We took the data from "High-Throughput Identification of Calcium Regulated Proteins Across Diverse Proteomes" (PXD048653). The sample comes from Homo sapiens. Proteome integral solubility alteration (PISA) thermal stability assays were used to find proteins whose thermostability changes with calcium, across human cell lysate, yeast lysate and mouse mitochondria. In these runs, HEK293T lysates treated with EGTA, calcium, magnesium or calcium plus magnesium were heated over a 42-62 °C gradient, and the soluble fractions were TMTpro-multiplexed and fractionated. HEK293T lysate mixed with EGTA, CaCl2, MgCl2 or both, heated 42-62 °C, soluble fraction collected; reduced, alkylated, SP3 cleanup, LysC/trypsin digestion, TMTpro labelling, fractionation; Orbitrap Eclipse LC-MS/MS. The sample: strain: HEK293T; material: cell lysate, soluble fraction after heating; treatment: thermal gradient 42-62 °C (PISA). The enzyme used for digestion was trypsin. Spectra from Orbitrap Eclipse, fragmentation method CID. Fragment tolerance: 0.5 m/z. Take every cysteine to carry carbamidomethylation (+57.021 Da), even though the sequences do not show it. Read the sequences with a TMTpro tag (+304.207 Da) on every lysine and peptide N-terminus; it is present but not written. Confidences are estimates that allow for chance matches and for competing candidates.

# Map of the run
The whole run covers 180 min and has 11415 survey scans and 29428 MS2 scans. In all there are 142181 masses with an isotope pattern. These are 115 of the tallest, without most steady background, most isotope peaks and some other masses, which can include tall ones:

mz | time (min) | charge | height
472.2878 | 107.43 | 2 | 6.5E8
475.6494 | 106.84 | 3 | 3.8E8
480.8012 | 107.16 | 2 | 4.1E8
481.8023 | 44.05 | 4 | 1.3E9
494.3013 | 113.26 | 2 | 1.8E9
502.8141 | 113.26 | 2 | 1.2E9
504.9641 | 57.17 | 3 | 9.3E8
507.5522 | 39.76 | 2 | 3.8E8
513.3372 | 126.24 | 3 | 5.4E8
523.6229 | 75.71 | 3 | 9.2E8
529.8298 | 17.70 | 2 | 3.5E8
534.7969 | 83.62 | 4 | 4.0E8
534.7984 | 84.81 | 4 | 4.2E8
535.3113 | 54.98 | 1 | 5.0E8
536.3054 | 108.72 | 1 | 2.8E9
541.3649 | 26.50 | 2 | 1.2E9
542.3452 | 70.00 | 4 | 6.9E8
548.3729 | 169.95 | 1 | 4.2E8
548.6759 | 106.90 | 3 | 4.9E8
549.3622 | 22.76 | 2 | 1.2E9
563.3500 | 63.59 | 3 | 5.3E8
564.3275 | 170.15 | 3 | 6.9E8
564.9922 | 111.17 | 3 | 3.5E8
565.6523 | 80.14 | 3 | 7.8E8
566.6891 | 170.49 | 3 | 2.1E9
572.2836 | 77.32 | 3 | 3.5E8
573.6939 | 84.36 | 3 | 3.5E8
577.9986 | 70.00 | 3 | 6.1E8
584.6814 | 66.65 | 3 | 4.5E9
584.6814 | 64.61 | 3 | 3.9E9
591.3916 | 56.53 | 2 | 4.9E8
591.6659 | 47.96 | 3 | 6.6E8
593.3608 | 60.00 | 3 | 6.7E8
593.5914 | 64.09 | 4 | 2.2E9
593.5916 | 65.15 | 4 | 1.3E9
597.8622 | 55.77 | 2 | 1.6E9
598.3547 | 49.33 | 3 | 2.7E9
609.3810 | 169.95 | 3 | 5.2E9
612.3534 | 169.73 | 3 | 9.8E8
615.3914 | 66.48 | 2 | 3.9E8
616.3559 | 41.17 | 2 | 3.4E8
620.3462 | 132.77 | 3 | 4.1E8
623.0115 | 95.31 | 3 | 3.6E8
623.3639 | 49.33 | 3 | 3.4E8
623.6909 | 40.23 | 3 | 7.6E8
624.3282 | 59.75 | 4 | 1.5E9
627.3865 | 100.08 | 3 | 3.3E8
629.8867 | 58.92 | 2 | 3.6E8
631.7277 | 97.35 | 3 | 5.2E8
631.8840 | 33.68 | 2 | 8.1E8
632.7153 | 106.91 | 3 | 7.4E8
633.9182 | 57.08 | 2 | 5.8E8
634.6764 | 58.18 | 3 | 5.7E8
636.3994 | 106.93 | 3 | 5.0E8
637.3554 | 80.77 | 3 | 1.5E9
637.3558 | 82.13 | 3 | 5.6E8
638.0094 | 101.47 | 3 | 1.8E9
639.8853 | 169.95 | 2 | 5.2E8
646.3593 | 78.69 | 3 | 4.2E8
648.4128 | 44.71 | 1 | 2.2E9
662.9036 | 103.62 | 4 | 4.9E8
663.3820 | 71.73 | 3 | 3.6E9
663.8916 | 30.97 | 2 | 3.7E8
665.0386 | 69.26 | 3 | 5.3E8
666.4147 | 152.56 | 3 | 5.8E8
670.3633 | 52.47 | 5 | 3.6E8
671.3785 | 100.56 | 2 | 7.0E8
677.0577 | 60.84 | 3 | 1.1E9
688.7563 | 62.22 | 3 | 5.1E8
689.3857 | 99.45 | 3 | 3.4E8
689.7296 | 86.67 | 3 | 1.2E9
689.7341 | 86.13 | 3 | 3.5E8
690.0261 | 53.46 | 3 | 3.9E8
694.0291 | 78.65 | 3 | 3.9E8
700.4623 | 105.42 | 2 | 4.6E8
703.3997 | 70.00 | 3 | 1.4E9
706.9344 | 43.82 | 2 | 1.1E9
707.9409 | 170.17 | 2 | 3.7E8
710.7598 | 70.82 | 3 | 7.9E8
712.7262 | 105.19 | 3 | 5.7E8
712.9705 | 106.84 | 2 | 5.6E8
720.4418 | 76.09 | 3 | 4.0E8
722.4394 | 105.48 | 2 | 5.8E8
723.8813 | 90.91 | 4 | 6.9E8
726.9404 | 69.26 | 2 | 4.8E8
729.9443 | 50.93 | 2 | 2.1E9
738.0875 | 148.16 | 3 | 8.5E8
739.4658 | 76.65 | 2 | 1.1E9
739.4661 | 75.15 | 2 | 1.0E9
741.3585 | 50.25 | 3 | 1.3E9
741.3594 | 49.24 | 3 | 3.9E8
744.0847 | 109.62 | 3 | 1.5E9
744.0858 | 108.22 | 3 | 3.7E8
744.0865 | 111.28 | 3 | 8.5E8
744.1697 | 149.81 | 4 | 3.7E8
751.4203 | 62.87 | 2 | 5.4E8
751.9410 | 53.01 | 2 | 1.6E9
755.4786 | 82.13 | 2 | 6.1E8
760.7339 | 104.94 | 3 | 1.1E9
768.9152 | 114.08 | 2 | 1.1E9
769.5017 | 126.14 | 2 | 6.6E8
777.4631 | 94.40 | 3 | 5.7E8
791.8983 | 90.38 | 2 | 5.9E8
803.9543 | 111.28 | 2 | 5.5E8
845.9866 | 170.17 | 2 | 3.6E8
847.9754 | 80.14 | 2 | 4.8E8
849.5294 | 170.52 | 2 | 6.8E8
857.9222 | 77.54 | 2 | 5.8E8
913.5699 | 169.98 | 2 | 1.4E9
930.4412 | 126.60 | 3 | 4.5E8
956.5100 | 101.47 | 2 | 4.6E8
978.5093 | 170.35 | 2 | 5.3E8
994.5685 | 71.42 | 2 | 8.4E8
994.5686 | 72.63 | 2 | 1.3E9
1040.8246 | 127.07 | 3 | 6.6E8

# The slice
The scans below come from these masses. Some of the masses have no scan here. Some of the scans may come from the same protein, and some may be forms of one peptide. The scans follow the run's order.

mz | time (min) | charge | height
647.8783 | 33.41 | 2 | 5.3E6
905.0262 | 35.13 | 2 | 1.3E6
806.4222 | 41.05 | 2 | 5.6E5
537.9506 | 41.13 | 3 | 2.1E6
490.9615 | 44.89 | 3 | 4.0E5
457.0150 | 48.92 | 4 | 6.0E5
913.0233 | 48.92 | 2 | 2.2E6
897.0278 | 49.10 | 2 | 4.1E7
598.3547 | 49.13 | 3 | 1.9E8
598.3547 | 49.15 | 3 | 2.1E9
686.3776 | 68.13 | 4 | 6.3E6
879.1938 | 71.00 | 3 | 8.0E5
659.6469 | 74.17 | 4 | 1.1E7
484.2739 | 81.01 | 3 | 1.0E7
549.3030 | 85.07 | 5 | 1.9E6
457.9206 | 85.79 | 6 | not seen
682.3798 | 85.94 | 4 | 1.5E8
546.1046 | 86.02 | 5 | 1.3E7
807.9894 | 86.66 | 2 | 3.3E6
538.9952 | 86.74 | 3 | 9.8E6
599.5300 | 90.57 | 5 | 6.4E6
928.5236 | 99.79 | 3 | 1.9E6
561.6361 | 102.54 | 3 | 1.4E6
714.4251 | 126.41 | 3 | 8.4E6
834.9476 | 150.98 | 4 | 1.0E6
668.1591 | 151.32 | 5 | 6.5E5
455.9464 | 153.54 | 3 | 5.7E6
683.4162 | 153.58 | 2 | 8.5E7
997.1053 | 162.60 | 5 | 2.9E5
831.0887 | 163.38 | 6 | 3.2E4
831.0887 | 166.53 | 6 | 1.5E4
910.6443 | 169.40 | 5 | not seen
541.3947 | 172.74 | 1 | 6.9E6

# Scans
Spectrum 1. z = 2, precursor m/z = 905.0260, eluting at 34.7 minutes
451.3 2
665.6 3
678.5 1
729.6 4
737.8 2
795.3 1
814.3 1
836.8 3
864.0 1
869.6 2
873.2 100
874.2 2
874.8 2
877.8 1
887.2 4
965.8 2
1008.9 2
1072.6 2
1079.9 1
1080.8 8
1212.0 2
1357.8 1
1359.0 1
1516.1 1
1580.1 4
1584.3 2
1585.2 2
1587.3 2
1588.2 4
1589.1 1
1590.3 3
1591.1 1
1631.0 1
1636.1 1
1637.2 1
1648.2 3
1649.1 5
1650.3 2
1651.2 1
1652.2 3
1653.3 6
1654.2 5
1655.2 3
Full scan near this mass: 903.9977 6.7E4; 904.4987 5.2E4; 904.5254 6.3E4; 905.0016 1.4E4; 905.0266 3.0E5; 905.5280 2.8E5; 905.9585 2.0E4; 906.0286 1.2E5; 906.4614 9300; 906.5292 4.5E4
Proposed peptide: KVEDMM(+15.99)K (0.65); or KVEDM(+15.99)MK (0.25)
The peaks do not settle the modification site.
Source protein: Elongation factor 2 (EEF2, P13639)
Annotation, assuming the first: 729.6 [y3]; 737.8 [b1]; 836.8 [b2]; 1080.8 [b4]; 1212.0 [b5]

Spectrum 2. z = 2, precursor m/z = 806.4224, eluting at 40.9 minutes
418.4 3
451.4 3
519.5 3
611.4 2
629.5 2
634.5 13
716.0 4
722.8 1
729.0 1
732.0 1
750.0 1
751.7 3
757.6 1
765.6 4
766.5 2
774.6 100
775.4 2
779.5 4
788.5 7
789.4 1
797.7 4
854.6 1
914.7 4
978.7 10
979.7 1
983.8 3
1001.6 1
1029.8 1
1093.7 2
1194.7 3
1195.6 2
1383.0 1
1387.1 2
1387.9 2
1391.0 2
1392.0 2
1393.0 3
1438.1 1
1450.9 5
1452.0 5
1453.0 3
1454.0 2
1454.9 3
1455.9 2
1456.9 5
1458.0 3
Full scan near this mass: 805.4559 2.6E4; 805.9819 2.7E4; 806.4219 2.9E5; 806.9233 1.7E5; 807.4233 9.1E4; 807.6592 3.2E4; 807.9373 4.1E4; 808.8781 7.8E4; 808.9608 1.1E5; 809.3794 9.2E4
Proposed peptide: LTDYGM(+15.99)CK (0.99)
Source protein: Protein kinase C iota type (PRKCI, P41743) (or a close relative)
Annotation: 451.4 [y1]; 611.4 [y2]; 978.7 [y5]; 1093.7 [y6]; 1194.7 [y7]; 418.4 [b1]; 519.5 [b2]; 634.5 [b3]; 854.6 [b5]; 1001.6 [b6]; 779.5 [b4-H2O]; 983.8 [b6-H2O]; 979.7 [y5 13C]; 1195.6 [y7 13C]

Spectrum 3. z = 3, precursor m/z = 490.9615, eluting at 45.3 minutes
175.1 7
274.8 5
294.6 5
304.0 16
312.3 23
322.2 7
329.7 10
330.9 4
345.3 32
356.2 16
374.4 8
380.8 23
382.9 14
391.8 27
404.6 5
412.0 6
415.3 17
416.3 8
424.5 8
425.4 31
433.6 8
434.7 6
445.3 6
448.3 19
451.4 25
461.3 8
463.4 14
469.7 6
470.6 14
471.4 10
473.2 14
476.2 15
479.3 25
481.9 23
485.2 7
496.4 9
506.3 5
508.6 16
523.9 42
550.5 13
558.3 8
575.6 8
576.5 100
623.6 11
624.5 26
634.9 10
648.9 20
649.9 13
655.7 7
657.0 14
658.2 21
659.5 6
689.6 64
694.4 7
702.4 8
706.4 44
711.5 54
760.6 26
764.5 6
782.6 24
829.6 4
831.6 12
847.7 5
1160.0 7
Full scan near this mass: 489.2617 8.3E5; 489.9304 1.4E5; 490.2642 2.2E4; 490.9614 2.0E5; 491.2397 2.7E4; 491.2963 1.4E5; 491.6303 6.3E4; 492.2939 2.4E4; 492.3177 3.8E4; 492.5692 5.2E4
Proposed peptide: ASLLASQALHR (0.99)
Source protein: RNA polymerase II-associated protein 1 (RPAP1, Q9BWH6)
Annotation: 175.1 [y1]; 312.3 [y2]; 425.4 [y3]; 496.4 [y4]; 624.5 [y5]; 711.5 [y6]; 356.2 [y6²⁺]; 782.6 [y7]; 391.8 [y7²⁺]; 448.3 [y8²⁺]; 463.4 [b2]; 576.5 [b3]; 689.6 [b4]; 345.3 [b4²⁺]; 760.6 [b5]; 380.8 [b5²⁺]; 847.7 [b6]; 424.5 [b6²⁺]; 523.9 [b8²⁺]; 648.9 [b10²⁺]; 694.4 [y6-NH3]; 382.9 [y7-H2O²⁺]; 445.3 [b2-H2O]; 829.6 [b6-H2O]; 479.3 [y4-NH3 or b7-H2O²⁺]; 485.2 [precursor-H2O³⁺]

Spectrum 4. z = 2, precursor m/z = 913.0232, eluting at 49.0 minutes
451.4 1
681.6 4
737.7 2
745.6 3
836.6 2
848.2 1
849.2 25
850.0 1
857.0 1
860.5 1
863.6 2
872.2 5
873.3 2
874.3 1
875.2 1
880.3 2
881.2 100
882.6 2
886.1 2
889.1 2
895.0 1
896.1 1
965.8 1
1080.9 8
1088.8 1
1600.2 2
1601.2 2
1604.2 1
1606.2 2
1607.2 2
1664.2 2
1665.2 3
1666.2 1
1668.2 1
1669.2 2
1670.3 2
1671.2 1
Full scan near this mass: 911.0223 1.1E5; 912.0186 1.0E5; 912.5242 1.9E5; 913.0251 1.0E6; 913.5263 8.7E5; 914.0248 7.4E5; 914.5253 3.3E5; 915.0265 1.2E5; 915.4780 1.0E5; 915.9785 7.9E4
Proposed peptide: KVEDM(+15.99)M(+15.99)K (0.90)
Source protein: Elongation factor 2 (EEF2, P13639)
Annotation: 745.6 [y3]; 737.7 [b1]; 836.6 [b2]; 1080.9 [b4]

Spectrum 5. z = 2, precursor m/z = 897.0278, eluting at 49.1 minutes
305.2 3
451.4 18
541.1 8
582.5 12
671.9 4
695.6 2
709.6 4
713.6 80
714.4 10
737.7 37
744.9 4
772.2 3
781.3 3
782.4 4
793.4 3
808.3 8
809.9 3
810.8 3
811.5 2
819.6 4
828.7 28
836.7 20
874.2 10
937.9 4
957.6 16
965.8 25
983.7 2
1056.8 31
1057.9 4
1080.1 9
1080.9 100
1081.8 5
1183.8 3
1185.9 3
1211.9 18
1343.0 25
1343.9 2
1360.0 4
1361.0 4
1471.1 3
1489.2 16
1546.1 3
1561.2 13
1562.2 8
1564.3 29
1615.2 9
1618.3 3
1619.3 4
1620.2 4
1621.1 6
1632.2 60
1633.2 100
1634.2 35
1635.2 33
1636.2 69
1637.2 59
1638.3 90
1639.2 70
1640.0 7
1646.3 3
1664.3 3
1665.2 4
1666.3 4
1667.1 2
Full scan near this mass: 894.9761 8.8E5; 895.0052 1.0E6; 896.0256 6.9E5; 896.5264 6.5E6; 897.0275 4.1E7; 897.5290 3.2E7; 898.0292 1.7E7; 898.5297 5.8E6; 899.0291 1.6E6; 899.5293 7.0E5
Relative to scan 4, this peptide measures about 31.99 Da lighter. The peaks in common include that scan's b1, b2 and b4. Shifted by that mass: scan 4's y3 to 713.6.
Proposed peptide: KVEDMMK (0.99)
Source protein: Elongation factor 2 (EEF2, P13639)
Annotation: 451.4 [y1]; 582.5 [y2]; 713.6 [y3]; 828.7 [y4]; 957.6 [y5]; 1056.8 [y6]; 737.7 [b1]; 836.7 [b2]; 965.8 [b3]; 1080.9 [b4]; 541.1 [b4²⁺]; 1211.9 [b5]; 1343.0 [b6]; 695.6 [y3-H2O]; 819.6 [b2-NH3]; 709.6 [a1]; 937.9 [a3]; 714.4 [y3 13C]; 1057.9 [y6 13C]; 1081.8 [b4 13C]; 1343.9 [b6 13C]

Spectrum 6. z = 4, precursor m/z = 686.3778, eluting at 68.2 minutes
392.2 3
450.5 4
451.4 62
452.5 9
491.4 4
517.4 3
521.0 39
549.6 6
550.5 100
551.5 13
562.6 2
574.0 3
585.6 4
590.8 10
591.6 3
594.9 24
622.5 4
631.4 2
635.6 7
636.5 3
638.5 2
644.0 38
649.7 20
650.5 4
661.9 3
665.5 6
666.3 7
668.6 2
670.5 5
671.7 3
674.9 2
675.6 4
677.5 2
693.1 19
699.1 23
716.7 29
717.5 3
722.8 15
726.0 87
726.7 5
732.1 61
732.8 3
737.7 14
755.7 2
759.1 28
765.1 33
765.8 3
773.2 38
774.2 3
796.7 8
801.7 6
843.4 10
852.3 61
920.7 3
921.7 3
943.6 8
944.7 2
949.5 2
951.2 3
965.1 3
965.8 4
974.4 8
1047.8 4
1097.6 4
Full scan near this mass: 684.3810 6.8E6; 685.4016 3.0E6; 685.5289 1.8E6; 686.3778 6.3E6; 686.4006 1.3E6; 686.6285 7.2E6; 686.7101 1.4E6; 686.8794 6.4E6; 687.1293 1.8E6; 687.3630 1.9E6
Proposed peptide: RGHVFEESQVAGTPM(+15.99)FVVK (0.99)
Source protein: Elongation factor 2 (EEF2, P13639)
Annotation: 451.4 [y1]; 550.5 [y2]; 649.7 [y3]; 796.7 [y4]; 943.6 [y5]; 521.0 [y6²⁺]; 635.6 [y9²⁺]; 737.7 [b10²⁺]; 773.2 [b11²⁺]; 801.7 [b12²⁺]; 852.3 [b13²⁺]; 974.4 [b15²⁺]; 1047.8 [b16²⁺]; 699.1 [b16³⁺]; 732.1 [b17³⁺]; 765.1 [b18³⁺]; 638.5 [b3-NH3]; 452.5 [y1 13C]; 551.5 [y2 13C]; 650.5 [y3 13C]; 944.7 [y5 13C]

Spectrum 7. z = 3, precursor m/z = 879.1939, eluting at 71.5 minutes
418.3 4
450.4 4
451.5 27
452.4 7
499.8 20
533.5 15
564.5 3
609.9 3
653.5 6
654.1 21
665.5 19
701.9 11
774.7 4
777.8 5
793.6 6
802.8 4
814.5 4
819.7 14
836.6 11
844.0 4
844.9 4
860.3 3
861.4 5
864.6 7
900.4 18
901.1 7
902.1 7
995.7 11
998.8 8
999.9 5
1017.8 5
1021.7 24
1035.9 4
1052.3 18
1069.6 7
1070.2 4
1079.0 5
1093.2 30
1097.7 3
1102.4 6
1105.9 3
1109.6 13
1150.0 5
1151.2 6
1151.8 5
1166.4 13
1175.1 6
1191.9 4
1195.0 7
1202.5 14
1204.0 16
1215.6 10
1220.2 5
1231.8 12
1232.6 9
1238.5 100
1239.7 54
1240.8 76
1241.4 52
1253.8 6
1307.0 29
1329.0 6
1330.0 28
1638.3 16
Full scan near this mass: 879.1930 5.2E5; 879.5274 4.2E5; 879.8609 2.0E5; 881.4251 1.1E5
Proposed peptide: LDIKLDSEDKDK (0.99)
Source protein: Elongation factor 2 (EEF2, P13639)
Annotation: 451.5 [y1]; 998.8 [y3]; 1330.0 [y6]; 665.5 [y6²⁺]; 995.7 [y9²⁺]; 1052.3 [y10²⁺]; 701.9 [y10³⁺]; 1109.6 [y11²⁺]; 533.5 [b2]; 1079.0 [b4]; 1191.9 [b5]; 1307.0 [b6]; 654.1 [b6²⁺]; 819.7 [b9²⁺]; 1035.9 [b10²⁺]; 1093.2 [b11²⁺]; 452.4 [y1 13C]; 999.9 [y3 13C]

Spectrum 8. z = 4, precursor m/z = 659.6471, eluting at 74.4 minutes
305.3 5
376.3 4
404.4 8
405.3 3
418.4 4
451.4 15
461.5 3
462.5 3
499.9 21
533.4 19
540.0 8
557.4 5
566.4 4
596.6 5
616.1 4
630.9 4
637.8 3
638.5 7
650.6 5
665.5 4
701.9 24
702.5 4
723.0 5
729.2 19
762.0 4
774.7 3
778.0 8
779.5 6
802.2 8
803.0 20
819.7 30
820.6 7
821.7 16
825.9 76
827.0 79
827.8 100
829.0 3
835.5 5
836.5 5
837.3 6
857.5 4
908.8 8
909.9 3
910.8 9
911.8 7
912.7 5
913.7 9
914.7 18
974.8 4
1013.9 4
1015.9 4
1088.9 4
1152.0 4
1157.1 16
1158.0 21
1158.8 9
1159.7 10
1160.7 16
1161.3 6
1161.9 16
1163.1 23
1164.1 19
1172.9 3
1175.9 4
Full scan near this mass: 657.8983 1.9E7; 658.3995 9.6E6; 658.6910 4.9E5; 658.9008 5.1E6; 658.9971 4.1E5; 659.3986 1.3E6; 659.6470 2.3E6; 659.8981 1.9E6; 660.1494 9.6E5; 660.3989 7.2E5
The same neutral mass as scan 7, in a different charge state, but 3 min later. The peaks in common include that scan's b2, b9²⁺, y1, y6²⁺ and y10³⁺.
Proposed peptide: LDIKLDSEDKDK (0.99)
Source protein: Elongation factor 2 (EEF2, P13639)
Annotation: 451.4 [y1]; 566.4 [y2]; 499.9 [y3²⁺]; 665.5 [y6²⁺]; 723.0 [y7²⁺]; 779.5 [y8²⁺]; 701.9 [y10³⁺]; 418.4 [b1]; 533.4 [b2]; 762.0 [b8²⁺]; 819.7 [b9²⁺]; 729.2 [b11³⁺]

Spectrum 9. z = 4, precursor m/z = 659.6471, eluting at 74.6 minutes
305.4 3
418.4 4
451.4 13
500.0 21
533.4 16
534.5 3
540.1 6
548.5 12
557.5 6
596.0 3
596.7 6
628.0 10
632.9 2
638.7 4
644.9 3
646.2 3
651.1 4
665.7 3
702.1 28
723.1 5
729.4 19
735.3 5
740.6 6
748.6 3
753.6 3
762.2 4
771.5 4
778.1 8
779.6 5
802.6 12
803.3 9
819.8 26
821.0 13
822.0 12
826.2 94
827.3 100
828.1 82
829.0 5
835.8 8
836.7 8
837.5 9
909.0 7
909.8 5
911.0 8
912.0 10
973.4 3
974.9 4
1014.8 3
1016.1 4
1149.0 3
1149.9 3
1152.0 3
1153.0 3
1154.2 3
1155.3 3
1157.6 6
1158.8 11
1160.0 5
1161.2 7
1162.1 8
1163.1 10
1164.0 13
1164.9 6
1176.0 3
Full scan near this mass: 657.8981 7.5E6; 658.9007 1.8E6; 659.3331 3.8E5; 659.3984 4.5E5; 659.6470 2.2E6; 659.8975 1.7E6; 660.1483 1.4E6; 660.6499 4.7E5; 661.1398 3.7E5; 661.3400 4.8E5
The same precursor as scan 8 and at about the same time. Recurring here: scan 8's b1, b2, b9²⁺, b11³⁺, y1, y3²⁺, y8²⁺ and y10³⁺.
Proposed peptide: LDIKLDSEDKDK (0.99)
Source protein: Elongation factor 2 (EEF2, P13639)
Annotation: 451.4 [y1]; 500.0 [y3²⁺]; 779.6 [y8²⁺]; 702.1 [y10³⁺]; 418.4 [b1]; 533.4 [b2]; 819.8 [b9²⁺]; 729.4 [b11³⁺]; 534.5 [b2 13C]

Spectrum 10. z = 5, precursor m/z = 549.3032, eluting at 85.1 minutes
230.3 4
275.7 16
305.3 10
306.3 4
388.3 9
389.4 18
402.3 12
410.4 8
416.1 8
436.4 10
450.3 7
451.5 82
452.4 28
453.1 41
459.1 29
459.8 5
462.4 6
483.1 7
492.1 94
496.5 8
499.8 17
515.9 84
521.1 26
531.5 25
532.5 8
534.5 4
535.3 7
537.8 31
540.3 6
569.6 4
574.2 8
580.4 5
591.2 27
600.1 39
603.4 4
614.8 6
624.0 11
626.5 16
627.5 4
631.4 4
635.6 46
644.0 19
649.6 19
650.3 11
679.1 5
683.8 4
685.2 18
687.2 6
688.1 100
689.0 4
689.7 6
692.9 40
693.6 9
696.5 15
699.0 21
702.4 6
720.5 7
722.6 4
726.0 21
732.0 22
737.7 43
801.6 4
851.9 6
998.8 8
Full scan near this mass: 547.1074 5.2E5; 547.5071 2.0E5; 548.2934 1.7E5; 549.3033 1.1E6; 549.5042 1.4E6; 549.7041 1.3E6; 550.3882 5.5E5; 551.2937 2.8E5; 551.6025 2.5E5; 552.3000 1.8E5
The same neutral mass as scan 6, at another charge, but 17 min later. Recurring here: scan 6's b10²⁺, b12²⁺, b13²⁺, b16³⁺, b17³⁺, y3, y6²⁺ and y9²⁺.
Proposed peptide: RGHVFEESQVAGTPM(+15.99)FVVK (0.98)
Source protein: Elongation factor 2 (EEF2, P13639)
Annotation: 275.7 [y2²⁺]; 649.6 [y3]; 521.1 [y6²⁺]; 600.1 [y8²⁺]; 635.6 [y9²⁺]; 685.2 [y10²⁺]; 580.4 [b7²⁺]; 624.0 [b8²⁺]; 688.1 [b9²⁺]; 459.1 [b9³⁺]; 737.7 [b10²⁺]; 492.1 [b10³⁺]; 801.6 [b12²⁺]; 851.9 [b13²⁺]; 699.0 [b16³⁺]; 732.0 [b17³⁺]; 631.4 [y3-H2O]; 626.5 [y9-H2O²⁺]; 451.5 [y1 or b5²⁺]; 515.9 [b6²⁺ or b11³⁺]

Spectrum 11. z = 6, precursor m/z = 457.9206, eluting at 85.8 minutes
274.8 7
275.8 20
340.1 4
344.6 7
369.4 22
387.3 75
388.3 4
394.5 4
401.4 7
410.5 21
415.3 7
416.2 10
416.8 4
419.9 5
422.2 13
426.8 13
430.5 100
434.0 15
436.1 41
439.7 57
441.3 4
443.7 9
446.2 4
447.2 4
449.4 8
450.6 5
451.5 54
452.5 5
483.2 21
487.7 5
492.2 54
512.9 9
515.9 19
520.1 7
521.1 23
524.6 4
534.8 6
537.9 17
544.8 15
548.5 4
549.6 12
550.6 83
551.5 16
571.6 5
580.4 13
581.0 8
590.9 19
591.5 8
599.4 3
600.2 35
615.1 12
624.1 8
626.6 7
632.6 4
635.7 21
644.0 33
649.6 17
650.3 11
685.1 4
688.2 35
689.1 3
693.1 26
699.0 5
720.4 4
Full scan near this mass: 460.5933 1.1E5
Same neutral mass as scan 10, at another charge. Recurring here: that scan's b9²⁺, b10³⁺, y2²⁺, y3, y6²⁺, y8²⁺, y9²⁺ and y10²⁺.
Proposed peptide: RGHVFEESQVAGTPM(+15.99)FVVK (0.90)
Source protein: Elongation factor 2 (EEF2, P13639)
Annotation: 451.5 [y1]; 550.6 [y2]; 275.8 [y2²⁺]; 649.6 [y3]; 521.1 [y6²⁺]; 600.2 [y8²⁺]; 635.7 [y9²⁺]; 685.1 [y10²⁺]; 580.4 [b7²⁺]; 688.2 [b9²⁺]; 492.2 [b10³⁺]; 515.9 [b6²⁺ or b11³⁺]; 452.5 [y1 13C]; 551.5 [y2 13C]

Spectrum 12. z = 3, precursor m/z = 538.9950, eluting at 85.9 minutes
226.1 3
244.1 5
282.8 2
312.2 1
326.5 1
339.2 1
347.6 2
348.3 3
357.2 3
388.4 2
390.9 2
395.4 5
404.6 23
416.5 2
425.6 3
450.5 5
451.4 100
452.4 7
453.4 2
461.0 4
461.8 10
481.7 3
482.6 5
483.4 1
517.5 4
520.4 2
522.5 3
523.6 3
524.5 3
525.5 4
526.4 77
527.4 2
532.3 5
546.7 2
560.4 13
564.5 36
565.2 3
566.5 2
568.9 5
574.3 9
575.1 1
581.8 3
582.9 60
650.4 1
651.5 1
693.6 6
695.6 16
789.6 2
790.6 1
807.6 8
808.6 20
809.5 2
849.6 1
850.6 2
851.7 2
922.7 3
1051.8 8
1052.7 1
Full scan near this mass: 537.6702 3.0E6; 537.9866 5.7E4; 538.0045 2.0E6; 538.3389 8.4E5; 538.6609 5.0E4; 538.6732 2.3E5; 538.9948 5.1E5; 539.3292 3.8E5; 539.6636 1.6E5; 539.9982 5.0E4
Proposed peptide: VQYLNEIK (0.99)
Source protein: Elongation factor 2 (EEF2, P13639)
Annotation: 451.4 [y1]; 564.5 [y2]; 282.8 [y2²⁺]; 693.6 [y3]; 807.6 [y4]; 404.6 [y4²⁺]; 461.0 [y5²⁺]; 695.6 [b3]; 808.6 [b4]; 922.7 [b5]; 461.8 [b5²⁺]; 1051.8 [b6]; 526.4 [b6²⁺]; 582.9 [b7²⁺]; 517.5 [b6-H2O²⁺]; 574.3 [b7-H2O²⁺]; 452.4 [y1 13C]; 809.5 [b4 13C]; 1052.7 [b6 13C]

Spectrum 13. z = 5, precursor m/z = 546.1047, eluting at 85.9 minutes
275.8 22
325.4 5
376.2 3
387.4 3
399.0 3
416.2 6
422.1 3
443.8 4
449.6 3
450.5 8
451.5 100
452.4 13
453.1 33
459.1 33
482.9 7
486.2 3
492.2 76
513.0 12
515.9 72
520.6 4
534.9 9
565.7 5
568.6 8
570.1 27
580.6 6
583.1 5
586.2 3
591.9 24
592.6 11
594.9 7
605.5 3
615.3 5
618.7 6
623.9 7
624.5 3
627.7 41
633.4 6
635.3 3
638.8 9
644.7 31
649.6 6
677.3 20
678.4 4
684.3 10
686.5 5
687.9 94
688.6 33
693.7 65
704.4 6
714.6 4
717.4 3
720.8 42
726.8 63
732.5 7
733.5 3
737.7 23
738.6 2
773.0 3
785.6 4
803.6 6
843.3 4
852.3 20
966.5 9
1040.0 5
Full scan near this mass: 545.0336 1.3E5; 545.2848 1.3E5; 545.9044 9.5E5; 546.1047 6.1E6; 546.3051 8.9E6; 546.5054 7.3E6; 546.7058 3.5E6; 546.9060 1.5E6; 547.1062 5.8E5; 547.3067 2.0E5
Relative to scan 10, this peptide measures about 15.99 Da lighter. Shared peaks include scan 10's b9²⁺, b9³⁺, b10²⁺, b10³⁺, b13²⁺, y2²⁺ and y3. Shifted by that mass, divided by the ion's charge: that scan's b16³⁺ to 693.7, b17³⁺ to 726.8, y6²⁺ to 513.0, y8²⁺ to 591.9, y9²⁺ to 627.7.
Proposed peptide: RGHVFEESQVAGTPMFVVK (0.99)
Source protein: Elongation factor 2 (EEF2, P13639)
Annotation: 275.8 [y2²⁺]; 649.6 [y3]; 513.0 [y6²⁺]; 591.9 [y8²⁺]; 627.7 [y9²⁺]; 677.3 [y10²⁺]; 687.9 [b9²⁺]; 459.1 [b9³⁺]; 737.7 [b10²⁺]; 492.2 [b10³⁺]; 773.0 [b11²⁺]; 534.9 [b12³⁺]; 852.3 [b13²⁺]; 568.6 [b13³⁺]; 966.5 [b15²⁺]; 644.7 [b15³⁺]; 693.7 [b16³⁺]; 726.8 [b17³⁺]; 451.5 [y1 or b5²⁺]; 515.9 [b6²⁺ or b11³⁺]

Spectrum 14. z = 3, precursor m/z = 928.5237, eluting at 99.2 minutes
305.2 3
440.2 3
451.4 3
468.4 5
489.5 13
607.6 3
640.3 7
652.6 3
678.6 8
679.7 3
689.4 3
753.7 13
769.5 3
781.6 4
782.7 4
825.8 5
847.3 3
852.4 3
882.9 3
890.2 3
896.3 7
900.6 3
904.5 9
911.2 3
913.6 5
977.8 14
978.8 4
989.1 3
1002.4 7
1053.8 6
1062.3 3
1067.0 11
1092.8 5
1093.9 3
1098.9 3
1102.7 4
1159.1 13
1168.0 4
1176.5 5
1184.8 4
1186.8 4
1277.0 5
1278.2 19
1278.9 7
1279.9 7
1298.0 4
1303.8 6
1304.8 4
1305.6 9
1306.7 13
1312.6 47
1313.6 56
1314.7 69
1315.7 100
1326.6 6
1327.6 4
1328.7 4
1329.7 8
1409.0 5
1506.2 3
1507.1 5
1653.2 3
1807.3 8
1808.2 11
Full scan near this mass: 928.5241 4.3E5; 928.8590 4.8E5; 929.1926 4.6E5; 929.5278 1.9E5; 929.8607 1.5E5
Proposed peptide: YLAEKYEWDVAEARK (0.99)
Source protein: Elongation factor 2 (EEF2, P13639)
Annotation: 451.4 [y1]; 607.6 [y2]; 678.6 [y3]; 977.8 [y6]; 489.5 [y6²⁺]; 1092.8 [y7]; 1278.9 [y8]; 640.3 [y8²⁺]; 1002.4 [y11²⁺]; 1067.0 [y12²⁺]; 1159.1 [y14²⁺]; 468.4 [b1]; 652.6 [b3]; 781.6 [b4]; 1506.2 [b7]; 753.7 [b7²⁺]; 1807.3 [b9]; 904.5 [b9²⁺]; 989.1 [b11²⁺]; 1053.8 [b12²⁺]; 679.7 [y3 13C]; 978.8 [y6 13C]; 1093.9 [y7 13C]; 1279.9 [y8 13C]; 1808.2 [b9 13C]

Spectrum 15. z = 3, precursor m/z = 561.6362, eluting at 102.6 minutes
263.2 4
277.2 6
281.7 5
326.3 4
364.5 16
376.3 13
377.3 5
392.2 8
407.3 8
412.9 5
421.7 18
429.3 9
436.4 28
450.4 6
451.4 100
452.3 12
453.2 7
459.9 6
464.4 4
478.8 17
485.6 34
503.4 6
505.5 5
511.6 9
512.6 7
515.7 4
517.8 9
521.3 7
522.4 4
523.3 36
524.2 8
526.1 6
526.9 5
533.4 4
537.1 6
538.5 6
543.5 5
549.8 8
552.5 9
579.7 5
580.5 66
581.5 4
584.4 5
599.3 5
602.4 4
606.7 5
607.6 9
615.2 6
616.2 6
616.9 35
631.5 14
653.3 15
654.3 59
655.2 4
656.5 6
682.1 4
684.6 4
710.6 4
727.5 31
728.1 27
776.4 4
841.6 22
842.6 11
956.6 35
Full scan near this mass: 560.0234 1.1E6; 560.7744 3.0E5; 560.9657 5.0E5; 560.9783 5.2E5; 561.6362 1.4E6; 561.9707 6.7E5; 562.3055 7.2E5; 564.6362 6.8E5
Proposed peptide: APASPFREAYNR (0.50)
Source protein: Tektin bundle-interacting protein 1 (TEKTIP1, A6NCJ1), if the peptide is right
Annotation: 452.3 [y3]; 523.3 [y4]; 654.3 [y11²⁺]; 376.3 [b1]; 631.5 [b4]; 517.8 [y8-H2O²⁺]; 429.3 [b6-H2O²⁺]; 607.6 [b9-H2O²⁺]; 524.2 [y4 13C]

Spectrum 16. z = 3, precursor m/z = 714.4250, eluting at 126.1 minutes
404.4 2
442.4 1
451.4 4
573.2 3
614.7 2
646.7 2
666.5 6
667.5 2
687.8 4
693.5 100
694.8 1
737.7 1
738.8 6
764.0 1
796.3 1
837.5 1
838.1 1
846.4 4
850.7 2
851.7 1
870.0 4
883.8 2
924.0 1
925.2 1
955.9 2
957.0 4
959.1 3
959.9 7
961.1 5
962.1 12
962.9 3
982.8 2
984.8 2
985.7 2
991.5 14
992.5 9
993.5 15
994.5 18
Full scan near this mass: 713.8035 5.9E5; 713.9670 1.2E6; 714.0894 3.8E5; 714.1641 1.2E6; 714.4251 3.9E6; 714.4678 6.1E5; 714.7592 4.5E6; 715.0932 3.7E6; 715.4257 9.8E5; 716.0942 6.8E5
Proposed peptide: VFDAIM(+15.99)NFKK (0.90)
Source protein: Elongation factor 2 (EEF2, P13639)
Annotation: 451.4 [y1]; 573.2 [y4²⁺]; 646.7 [y5²⁺]; 738.8 [y7²⁺]; 870.0 [y9²⁺]; 404.4 [b1]; 666.5 [b3]; 850.7 [b5]; 846.4 [b9²⁺]; 667.5 [b3 13C]; 851.7 [b5 13C]

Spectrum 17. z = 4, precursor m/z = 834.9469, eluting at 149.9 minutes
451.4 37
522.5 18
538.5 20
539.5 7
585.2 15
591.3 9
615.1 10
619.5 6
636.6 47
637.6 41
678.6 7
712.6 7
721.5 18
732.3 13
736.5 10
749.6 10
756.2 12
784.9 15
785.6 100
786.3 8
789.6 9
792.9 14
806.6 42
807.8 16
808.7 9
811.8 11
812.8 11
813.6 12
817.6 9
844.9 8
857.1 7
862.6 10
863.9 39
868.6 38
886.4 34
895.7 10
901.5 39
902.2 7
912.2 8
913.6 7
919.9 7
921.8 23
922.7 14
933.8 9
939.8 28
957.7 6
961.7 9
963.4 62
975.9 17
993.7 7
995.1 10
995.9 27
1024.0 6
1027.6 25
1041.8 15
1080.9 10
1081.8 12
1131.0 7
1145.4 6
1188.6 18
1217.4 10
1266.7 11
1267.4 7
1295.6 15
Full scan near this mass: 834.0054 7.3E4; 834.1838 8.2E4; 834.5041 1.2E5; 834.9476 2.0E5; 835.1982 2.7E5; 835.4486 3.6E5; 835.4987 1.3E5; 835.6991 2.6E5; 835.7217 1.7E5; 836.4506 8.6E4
Proposed peptide: HLVGGERDPMNLFAFGDVDGVGINAK (0.99)
Source protein: NHL repeat-containing protein 2 (NHLRC2, Q8NBF2)
Annotation: 451.4 [y1]; 522.5 [y2]; 636.6 [y3]; 749.6 [y4]; 806.6 [y5]; 756.2 [b11²⁺]; 886.4 [b13²⁺]; 591.3 [b13³⁺]; 921.8 [b14²⁺]; 615.1 [b14³⁺]; 995.1 [b15²⁺]; 1024.0 [b16²⁺]; 1131.0 [b18²⁺]; 1188.6 [b19²⁺]; 901.5 [b23³⁺]; 619.5 [y3-NH3]; 789.6 [y5-NH3]; 807.8 [y5 13C]

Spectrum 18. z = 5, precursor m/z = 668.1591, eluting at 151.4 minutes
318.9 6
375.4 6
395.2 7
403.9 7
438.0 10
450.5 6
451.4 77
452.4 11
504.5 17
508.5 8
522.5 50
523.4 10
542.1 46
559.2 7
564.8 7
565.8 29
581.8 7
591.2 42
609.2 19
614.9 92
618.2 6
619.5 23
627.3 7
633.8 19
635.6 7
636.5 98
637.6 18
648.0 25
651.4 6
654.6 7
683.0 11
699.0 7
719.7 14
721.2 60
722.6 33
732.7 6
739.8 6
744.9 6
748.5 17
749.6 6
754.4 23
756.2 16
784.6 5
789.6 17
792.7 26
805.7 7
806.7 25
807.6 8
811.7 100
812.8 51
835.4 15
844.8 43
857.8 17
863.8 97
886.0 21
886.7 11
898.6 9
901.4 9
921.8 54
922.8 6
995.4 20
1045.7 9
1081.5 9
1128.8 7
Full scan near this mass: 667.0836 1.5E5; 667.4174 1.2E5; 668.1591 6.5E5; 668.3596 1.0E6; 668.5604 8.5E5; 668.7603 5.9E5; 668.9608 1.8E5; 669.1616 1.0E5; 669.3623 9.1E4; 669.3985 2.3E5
Same neutral mass as scan 17, in a different charge state, but 2 min later. Shared peaks include scan 17's b14²⁺, b14³⁺, b15²⁺, b23³⁺, y1, y2, y3 and y5.
Proposed peptide: HLVGGERDPMNLFAFGDVDGVGINAK (0.99)
Source protein: NHL repeat-containing protein 2 (NHLRC2, Q8NBF2)
Annotation: 451.4 [y1]; 522.5 [y2]; 636.5 [y3]; 375.4 [y4²⁺]; 806.7 [y5]; 403.9 [y5²⁺]; 857.8 [y14²⁺]; 654.6 [b3]; 633.8 [b9²⁺]; 699.0 [b10²⁺]; 756.2 [b11²⁺]; 886.0 [b13²⁺]; 591.2 [b13³⁺]; 921.8 [b14²⁺]; 614.9 [b14³⁺]; 995.4 [b15²⁺]; 683.0 [b16³⁺]; 1081.5 [b17²⁺]; 721.2 [b17³⁺]; 754.4 [b18³⁺]; 792.7 [b19³⁺]; 811.7 [b20³⁺]; 844.8 [b21³⁺]; 863.8 [b22³⁺]; 901.4 [b23³⁺]; 504.5 [y2-H2O]; 619.5 [y3-NH3]; 789.6 [y5-NH3]; 452.4 [y1 13C]; 523.4 [y2 13C]; 637.6 [y3 13C]; 807.6 [y5 13C]

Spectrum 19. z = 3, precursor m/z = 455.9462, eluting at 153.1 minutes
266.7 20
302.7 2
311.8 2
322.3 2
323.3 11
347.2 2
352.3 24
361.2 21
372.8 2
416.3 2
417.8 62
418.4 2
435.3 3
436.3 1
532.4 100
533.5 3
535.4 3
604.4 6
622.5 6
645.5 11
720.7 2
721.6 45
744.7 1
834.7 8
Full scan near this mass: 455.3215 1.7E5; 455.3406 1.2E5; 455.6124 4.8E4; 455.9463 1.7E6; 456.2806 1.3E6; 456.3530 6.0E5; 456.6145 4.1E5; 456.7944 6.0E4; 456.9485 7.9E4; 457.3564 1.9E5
Proposed peptide: MVSVLPIFR (0.99)
Source protein: NHL repeat-containing protein 2 (NHLRC2, Q8NBF2)
Annotation: 435.3 [y3]; 532.4 [y4]; 266.7 [y4²⁺]; 645.5 [y5]; 323.3 [y5²⁺]; 744.7 [y6]; 535.4 [b2]; 622.5 [b3]; 721.6 [b4]; 361.2 [b4²⁺]; 834.7 [b5]; 417.8 [b5²⁺]; 604.4 [b3-H2O]; 352.3 [b4-H2O²⁺]; 533.5 [y4 13C]

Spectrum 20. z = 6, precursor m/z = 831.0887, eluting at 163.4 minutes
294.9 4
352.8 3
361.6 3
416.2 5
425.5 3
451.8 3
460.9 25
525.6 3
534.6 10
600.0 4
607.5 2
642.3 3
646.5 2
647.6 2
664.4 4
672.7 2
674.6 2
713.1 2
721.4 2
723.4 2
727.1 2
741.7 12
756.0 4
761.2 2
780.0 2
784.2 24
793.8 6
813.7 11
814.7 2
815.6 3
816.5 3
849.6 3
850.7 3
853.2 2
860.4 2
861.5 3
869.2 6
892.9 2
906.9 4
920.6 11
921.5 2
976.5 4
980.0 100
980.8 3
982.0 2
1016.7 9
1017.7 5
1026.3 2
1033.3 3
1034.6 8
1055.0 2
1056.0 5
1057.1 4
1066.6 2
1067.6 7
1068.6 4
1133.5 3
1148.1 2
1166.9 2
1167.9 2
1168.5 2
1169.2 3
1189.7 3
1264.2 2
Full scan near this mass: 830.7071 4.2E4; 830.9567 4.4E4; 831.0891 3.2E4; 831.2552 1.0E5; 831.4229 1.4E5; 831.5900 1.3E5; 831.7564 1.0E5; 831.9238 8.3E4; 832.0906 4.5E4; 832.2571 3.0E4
Proposed peptide: SNTGGQAFPQCVFDHWQILPGDPFDNSSRPSQVVAETRK (0.90)
Source protein: Elongation factor 2 (EEF2, P13639)
Annotation: 1169.2 [y18²⁺]; 664.4 [b4]; 849.6 [b6]; 920.6 [b7]; 460.9 [b7²⁺]; 1067.6 [b8]; 534.6 [b8²⁺]; 646.5 [b4-H2O]; 921.5 [b7 13C]; 1068.6 [b8 13C]

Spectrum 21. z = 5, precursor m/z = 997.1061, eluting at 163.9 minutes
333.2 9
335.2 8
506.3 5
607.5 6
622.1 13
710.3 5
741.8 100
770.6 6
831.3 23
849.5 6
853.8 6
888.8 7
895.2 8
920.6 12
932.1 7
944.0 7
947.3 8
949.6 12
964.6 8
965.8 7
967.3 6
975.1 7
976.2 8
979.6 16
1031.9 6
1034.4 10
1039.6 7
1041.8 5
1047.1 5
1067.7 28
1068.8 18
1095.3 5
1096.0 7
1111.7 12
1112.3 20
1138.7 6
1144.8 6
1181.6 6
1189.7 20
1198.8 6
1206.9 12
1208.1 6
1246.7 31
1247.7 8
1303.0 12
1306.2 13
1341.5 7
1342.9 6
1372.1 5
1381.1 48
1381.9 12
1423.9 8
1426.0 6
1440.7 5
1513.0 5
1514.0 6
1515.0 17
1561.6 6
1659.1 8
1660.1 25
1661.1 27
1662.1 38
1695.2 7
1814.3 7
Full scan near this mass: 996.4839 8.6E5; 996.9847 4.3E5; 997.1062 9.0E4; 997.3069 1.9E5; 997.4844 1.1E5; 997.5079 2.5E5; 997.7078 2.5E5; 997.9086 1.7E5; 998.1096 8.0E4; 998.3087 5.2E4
Same neutral mass as scan 20, at another charge. Recurring here: that scan's b6, b7 and b8.
Proposed peptide: SNTGGQAFPQCVFDHWQILPGDPFDNSSRPSQVVAETRK (0.90)
Source protein: Elongation factor 2 (EEF2, P13639)
Annotation: 710.3 [y10²⁺]; 1662.1 [y12]; 932.1 [y14²⁺]; 1111.7 [y17²⁺]; 1303.0 [y21²⁺]; 949.6 [y23³⁺]; 506.3 [b2]; 849.5 [b6]; 920.6 [b7]; 1067.7 [b8]; 976.2 [b15²⁺]; 1189.7 [b18²⁺]; 1381.1 [b22²⁺]; 1068.8 [b8 13C]

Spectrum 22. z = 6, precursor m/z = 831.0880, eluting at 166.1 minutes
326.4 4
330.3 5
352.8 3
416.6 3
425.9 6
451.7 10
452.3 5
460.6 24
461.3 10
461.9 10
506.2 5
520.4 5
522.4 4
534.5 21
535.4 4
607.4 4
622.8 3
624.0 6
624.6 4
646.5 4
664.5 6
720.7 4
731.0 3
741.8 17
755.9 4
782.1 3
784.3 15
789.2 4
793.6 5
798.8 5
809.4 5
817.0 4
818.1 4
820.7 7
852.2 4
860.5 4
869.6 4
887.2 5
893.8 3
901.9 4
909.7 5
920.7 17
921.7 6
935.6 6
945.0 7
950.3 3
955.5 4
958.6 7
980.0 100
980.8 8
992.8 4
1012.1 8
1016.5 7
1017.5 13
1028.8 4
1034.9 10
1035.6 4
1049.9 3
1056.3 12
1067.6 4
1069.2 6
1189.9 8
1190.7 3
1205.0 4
The same precursor as scan 20, but 3 min later. Shared peaks include that scan's b4, b7, b8 and b8²⁺.
Proposed peptide: SNTGGQAFPQCVFDHWQILPGDPFDNSSRPSQVVAETRK (0.90)
Source protein: Elongation factor 2 (EEF2, P13639)
Annotation: 451.7 [y1]; 664.5 [b4]; 920.7 [b7]; 1067.6 [b8]; 534.5 [b8²⁺]; 1189.9 [b18²⁺]; 820.7 [y4-NH3]; 646.5 [b4-H2O]; 921.7 [b7 13C]

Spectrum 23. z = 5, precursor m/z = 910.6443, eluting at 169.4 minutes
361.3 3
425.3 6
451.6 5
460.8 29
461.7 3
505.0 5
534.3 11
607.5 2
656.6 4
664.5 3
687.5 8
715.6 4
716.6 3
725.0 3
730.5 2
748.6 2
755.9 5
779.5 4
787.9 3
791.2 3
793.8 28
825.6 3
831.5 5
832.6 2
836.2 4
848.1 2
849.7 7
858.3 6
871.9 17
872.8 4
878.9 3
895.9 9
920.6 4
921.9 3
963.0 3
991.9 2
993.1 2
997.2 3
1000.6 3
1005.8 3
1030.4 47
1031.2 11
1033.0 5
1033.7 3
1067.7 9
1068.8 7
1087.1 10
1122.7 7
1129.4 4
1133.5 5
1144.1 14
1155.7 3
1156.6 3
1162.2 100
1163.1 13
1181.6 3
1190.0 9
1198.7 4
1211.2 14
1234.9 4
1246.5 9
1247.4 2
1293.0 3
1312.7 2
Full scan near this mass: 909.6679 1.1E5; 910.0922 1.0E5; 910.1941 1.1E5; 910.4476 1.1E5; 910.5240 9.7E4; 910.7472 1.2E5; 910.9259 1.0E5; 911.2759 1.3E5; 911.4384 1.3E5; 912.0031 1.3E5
Compared with scan 22, this peptide measures about 432.30 Da lighter. Shared peaks include that scan's b4, b7, b8, b8²⁺ and b18²⁺.
Proposed peptide: SNTGGQAFPQCVFDHWQILPGDPFDNSSRPSQVVAETR (0.90)
Source protein: Elongation factor 2 (EEF2, P13639)
Annotation: 895.9 [y16²⁺]; 1030.4 [y19²⁺]; 687.5 [y19³⁺]; 607.5 [b3]; 664.5 [b4]; 920.6 [b7]; 460.8 [b7²⁺]; 1067.7 [b8]; 534.3 [b8²⁺]; 1190.0 [b18²⁺]; 1246.5 [b19²⁺]; 1068.8 [b8 13C]

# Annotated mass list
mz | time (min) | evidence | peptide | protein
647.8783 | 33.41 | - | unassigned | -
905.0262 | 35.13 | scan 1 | KVEDMM(+15.99)K (site uncertain) | EEF2
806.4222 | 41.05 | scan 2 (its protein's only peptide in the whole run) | LTDYGM(+15.99)CK | PRKCI (or a close relative) (rests on one peptide)
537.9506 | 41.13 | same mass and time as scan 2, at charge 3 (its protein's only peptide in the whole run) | LTDYGM(+15.99)CK | PRKCI (or a close relative) (rests on one peptide)
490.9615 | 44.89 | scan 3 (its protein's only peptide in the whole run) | ASLLASQALHR | RPAP1 (rests on one peptide)
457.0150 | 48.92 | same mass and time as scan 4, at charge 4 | KVEDM(+15.99)M(+15.99)K | EEF2
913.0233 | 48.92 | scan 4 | KVEDM(+15.99)M(+15.99)K | EEF2
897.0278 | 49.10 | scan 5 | KVEDMMK | EEF2
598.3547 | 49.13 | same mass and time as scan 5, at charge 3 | KVEDMMK | EEF2
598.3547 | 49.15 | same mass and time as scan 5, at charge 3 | KVEDMMK | EEF2
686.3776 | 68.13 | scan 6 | RGHVFEESQVAGTPM(+15.99)FVVK | EEF2
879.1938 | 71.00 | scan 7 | LDIKLDSEDKDK | EEF2
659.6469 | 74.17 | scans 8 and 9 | LDIKLDSEDKDK | EEF2
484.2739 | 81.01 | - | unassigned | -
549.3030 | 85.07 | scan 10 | RGHVFEESQVAGTPM(+15.99)FVVK | EEF2
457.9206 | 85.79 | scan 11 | RGHVFEESQVAGTPM(+15.99)FVVK | EEF2
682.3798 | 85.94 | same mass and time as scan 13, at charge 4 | RGHVFEESQVAGTPMFVVK | EEF2
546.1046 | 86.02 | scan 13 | RGHVFEESQVAGTPMFVVK | EEF2
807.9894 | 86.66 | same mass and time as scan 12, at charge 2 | VQYLNEIK | EEF2
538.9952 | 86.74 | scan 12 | VQYLNEIK | EEF2
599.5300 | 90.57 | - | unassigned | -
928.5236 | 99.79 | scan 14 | YLAEKYEWDVAEARK | EEF2
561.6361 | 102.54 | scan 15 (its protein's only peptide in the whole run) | APASPFREAYNR (uncertain) | TEKTIP1, if the peptide is right (rests on one peptide)
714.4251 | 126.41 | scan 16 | VFDAIM(+15.99)NFKK | EEF2
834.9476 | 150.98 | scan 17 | HLVGGERDPMNLFAFGDVDGVGINAK | NHLRC2
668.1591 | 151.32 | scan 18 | HLVGGERDPMNLFAFGDVDGVGINAK | NHLRC2
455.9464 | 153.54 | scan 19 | MVSVLPIFR | NHLRC2
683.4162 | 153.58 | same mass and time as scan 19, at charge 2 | MVSVLPIFR | NHLRC2
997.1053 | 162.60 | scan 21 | SNTGGQAFPQCVFDHWQILPGDPFDNSSRPSQVVAETRK | EEF2
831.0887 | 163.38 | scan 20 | SNTGGQAFPQCVFDHWQILPGDPFDNSSRPSQVVAETRK | EEF2
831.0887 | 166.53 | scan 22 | SNTGGQAFPQCVFDHWQILPGDPFDNSSRPSQVVAETRK | EEF2
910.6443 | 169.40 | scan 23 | SNTGGQAFPQCVFDHWQILPGDPFDNSSRPSQVVAETR | EEF2
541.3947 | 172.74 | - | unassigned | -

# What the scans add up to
- Scans 1, 4, 5, 6, 7, 8, 9, 10, 11, 12, 13, 14, 16, 20, 21, 22 and 23: 8 peptides of Elongation factor 2 (EEF2, P13639). These scans cover residues 252-258, 300-309, 319-330, 634-648, 669-676, 767-785 and 802-840 of its 858 residues.
- Scans 17, 18 and 19: 2 peptides of NHL repeat-containing protein 2 (NHLRC2, Q8NBF2). These scans cover residues 448-473 and 565-573 of its 726 residues.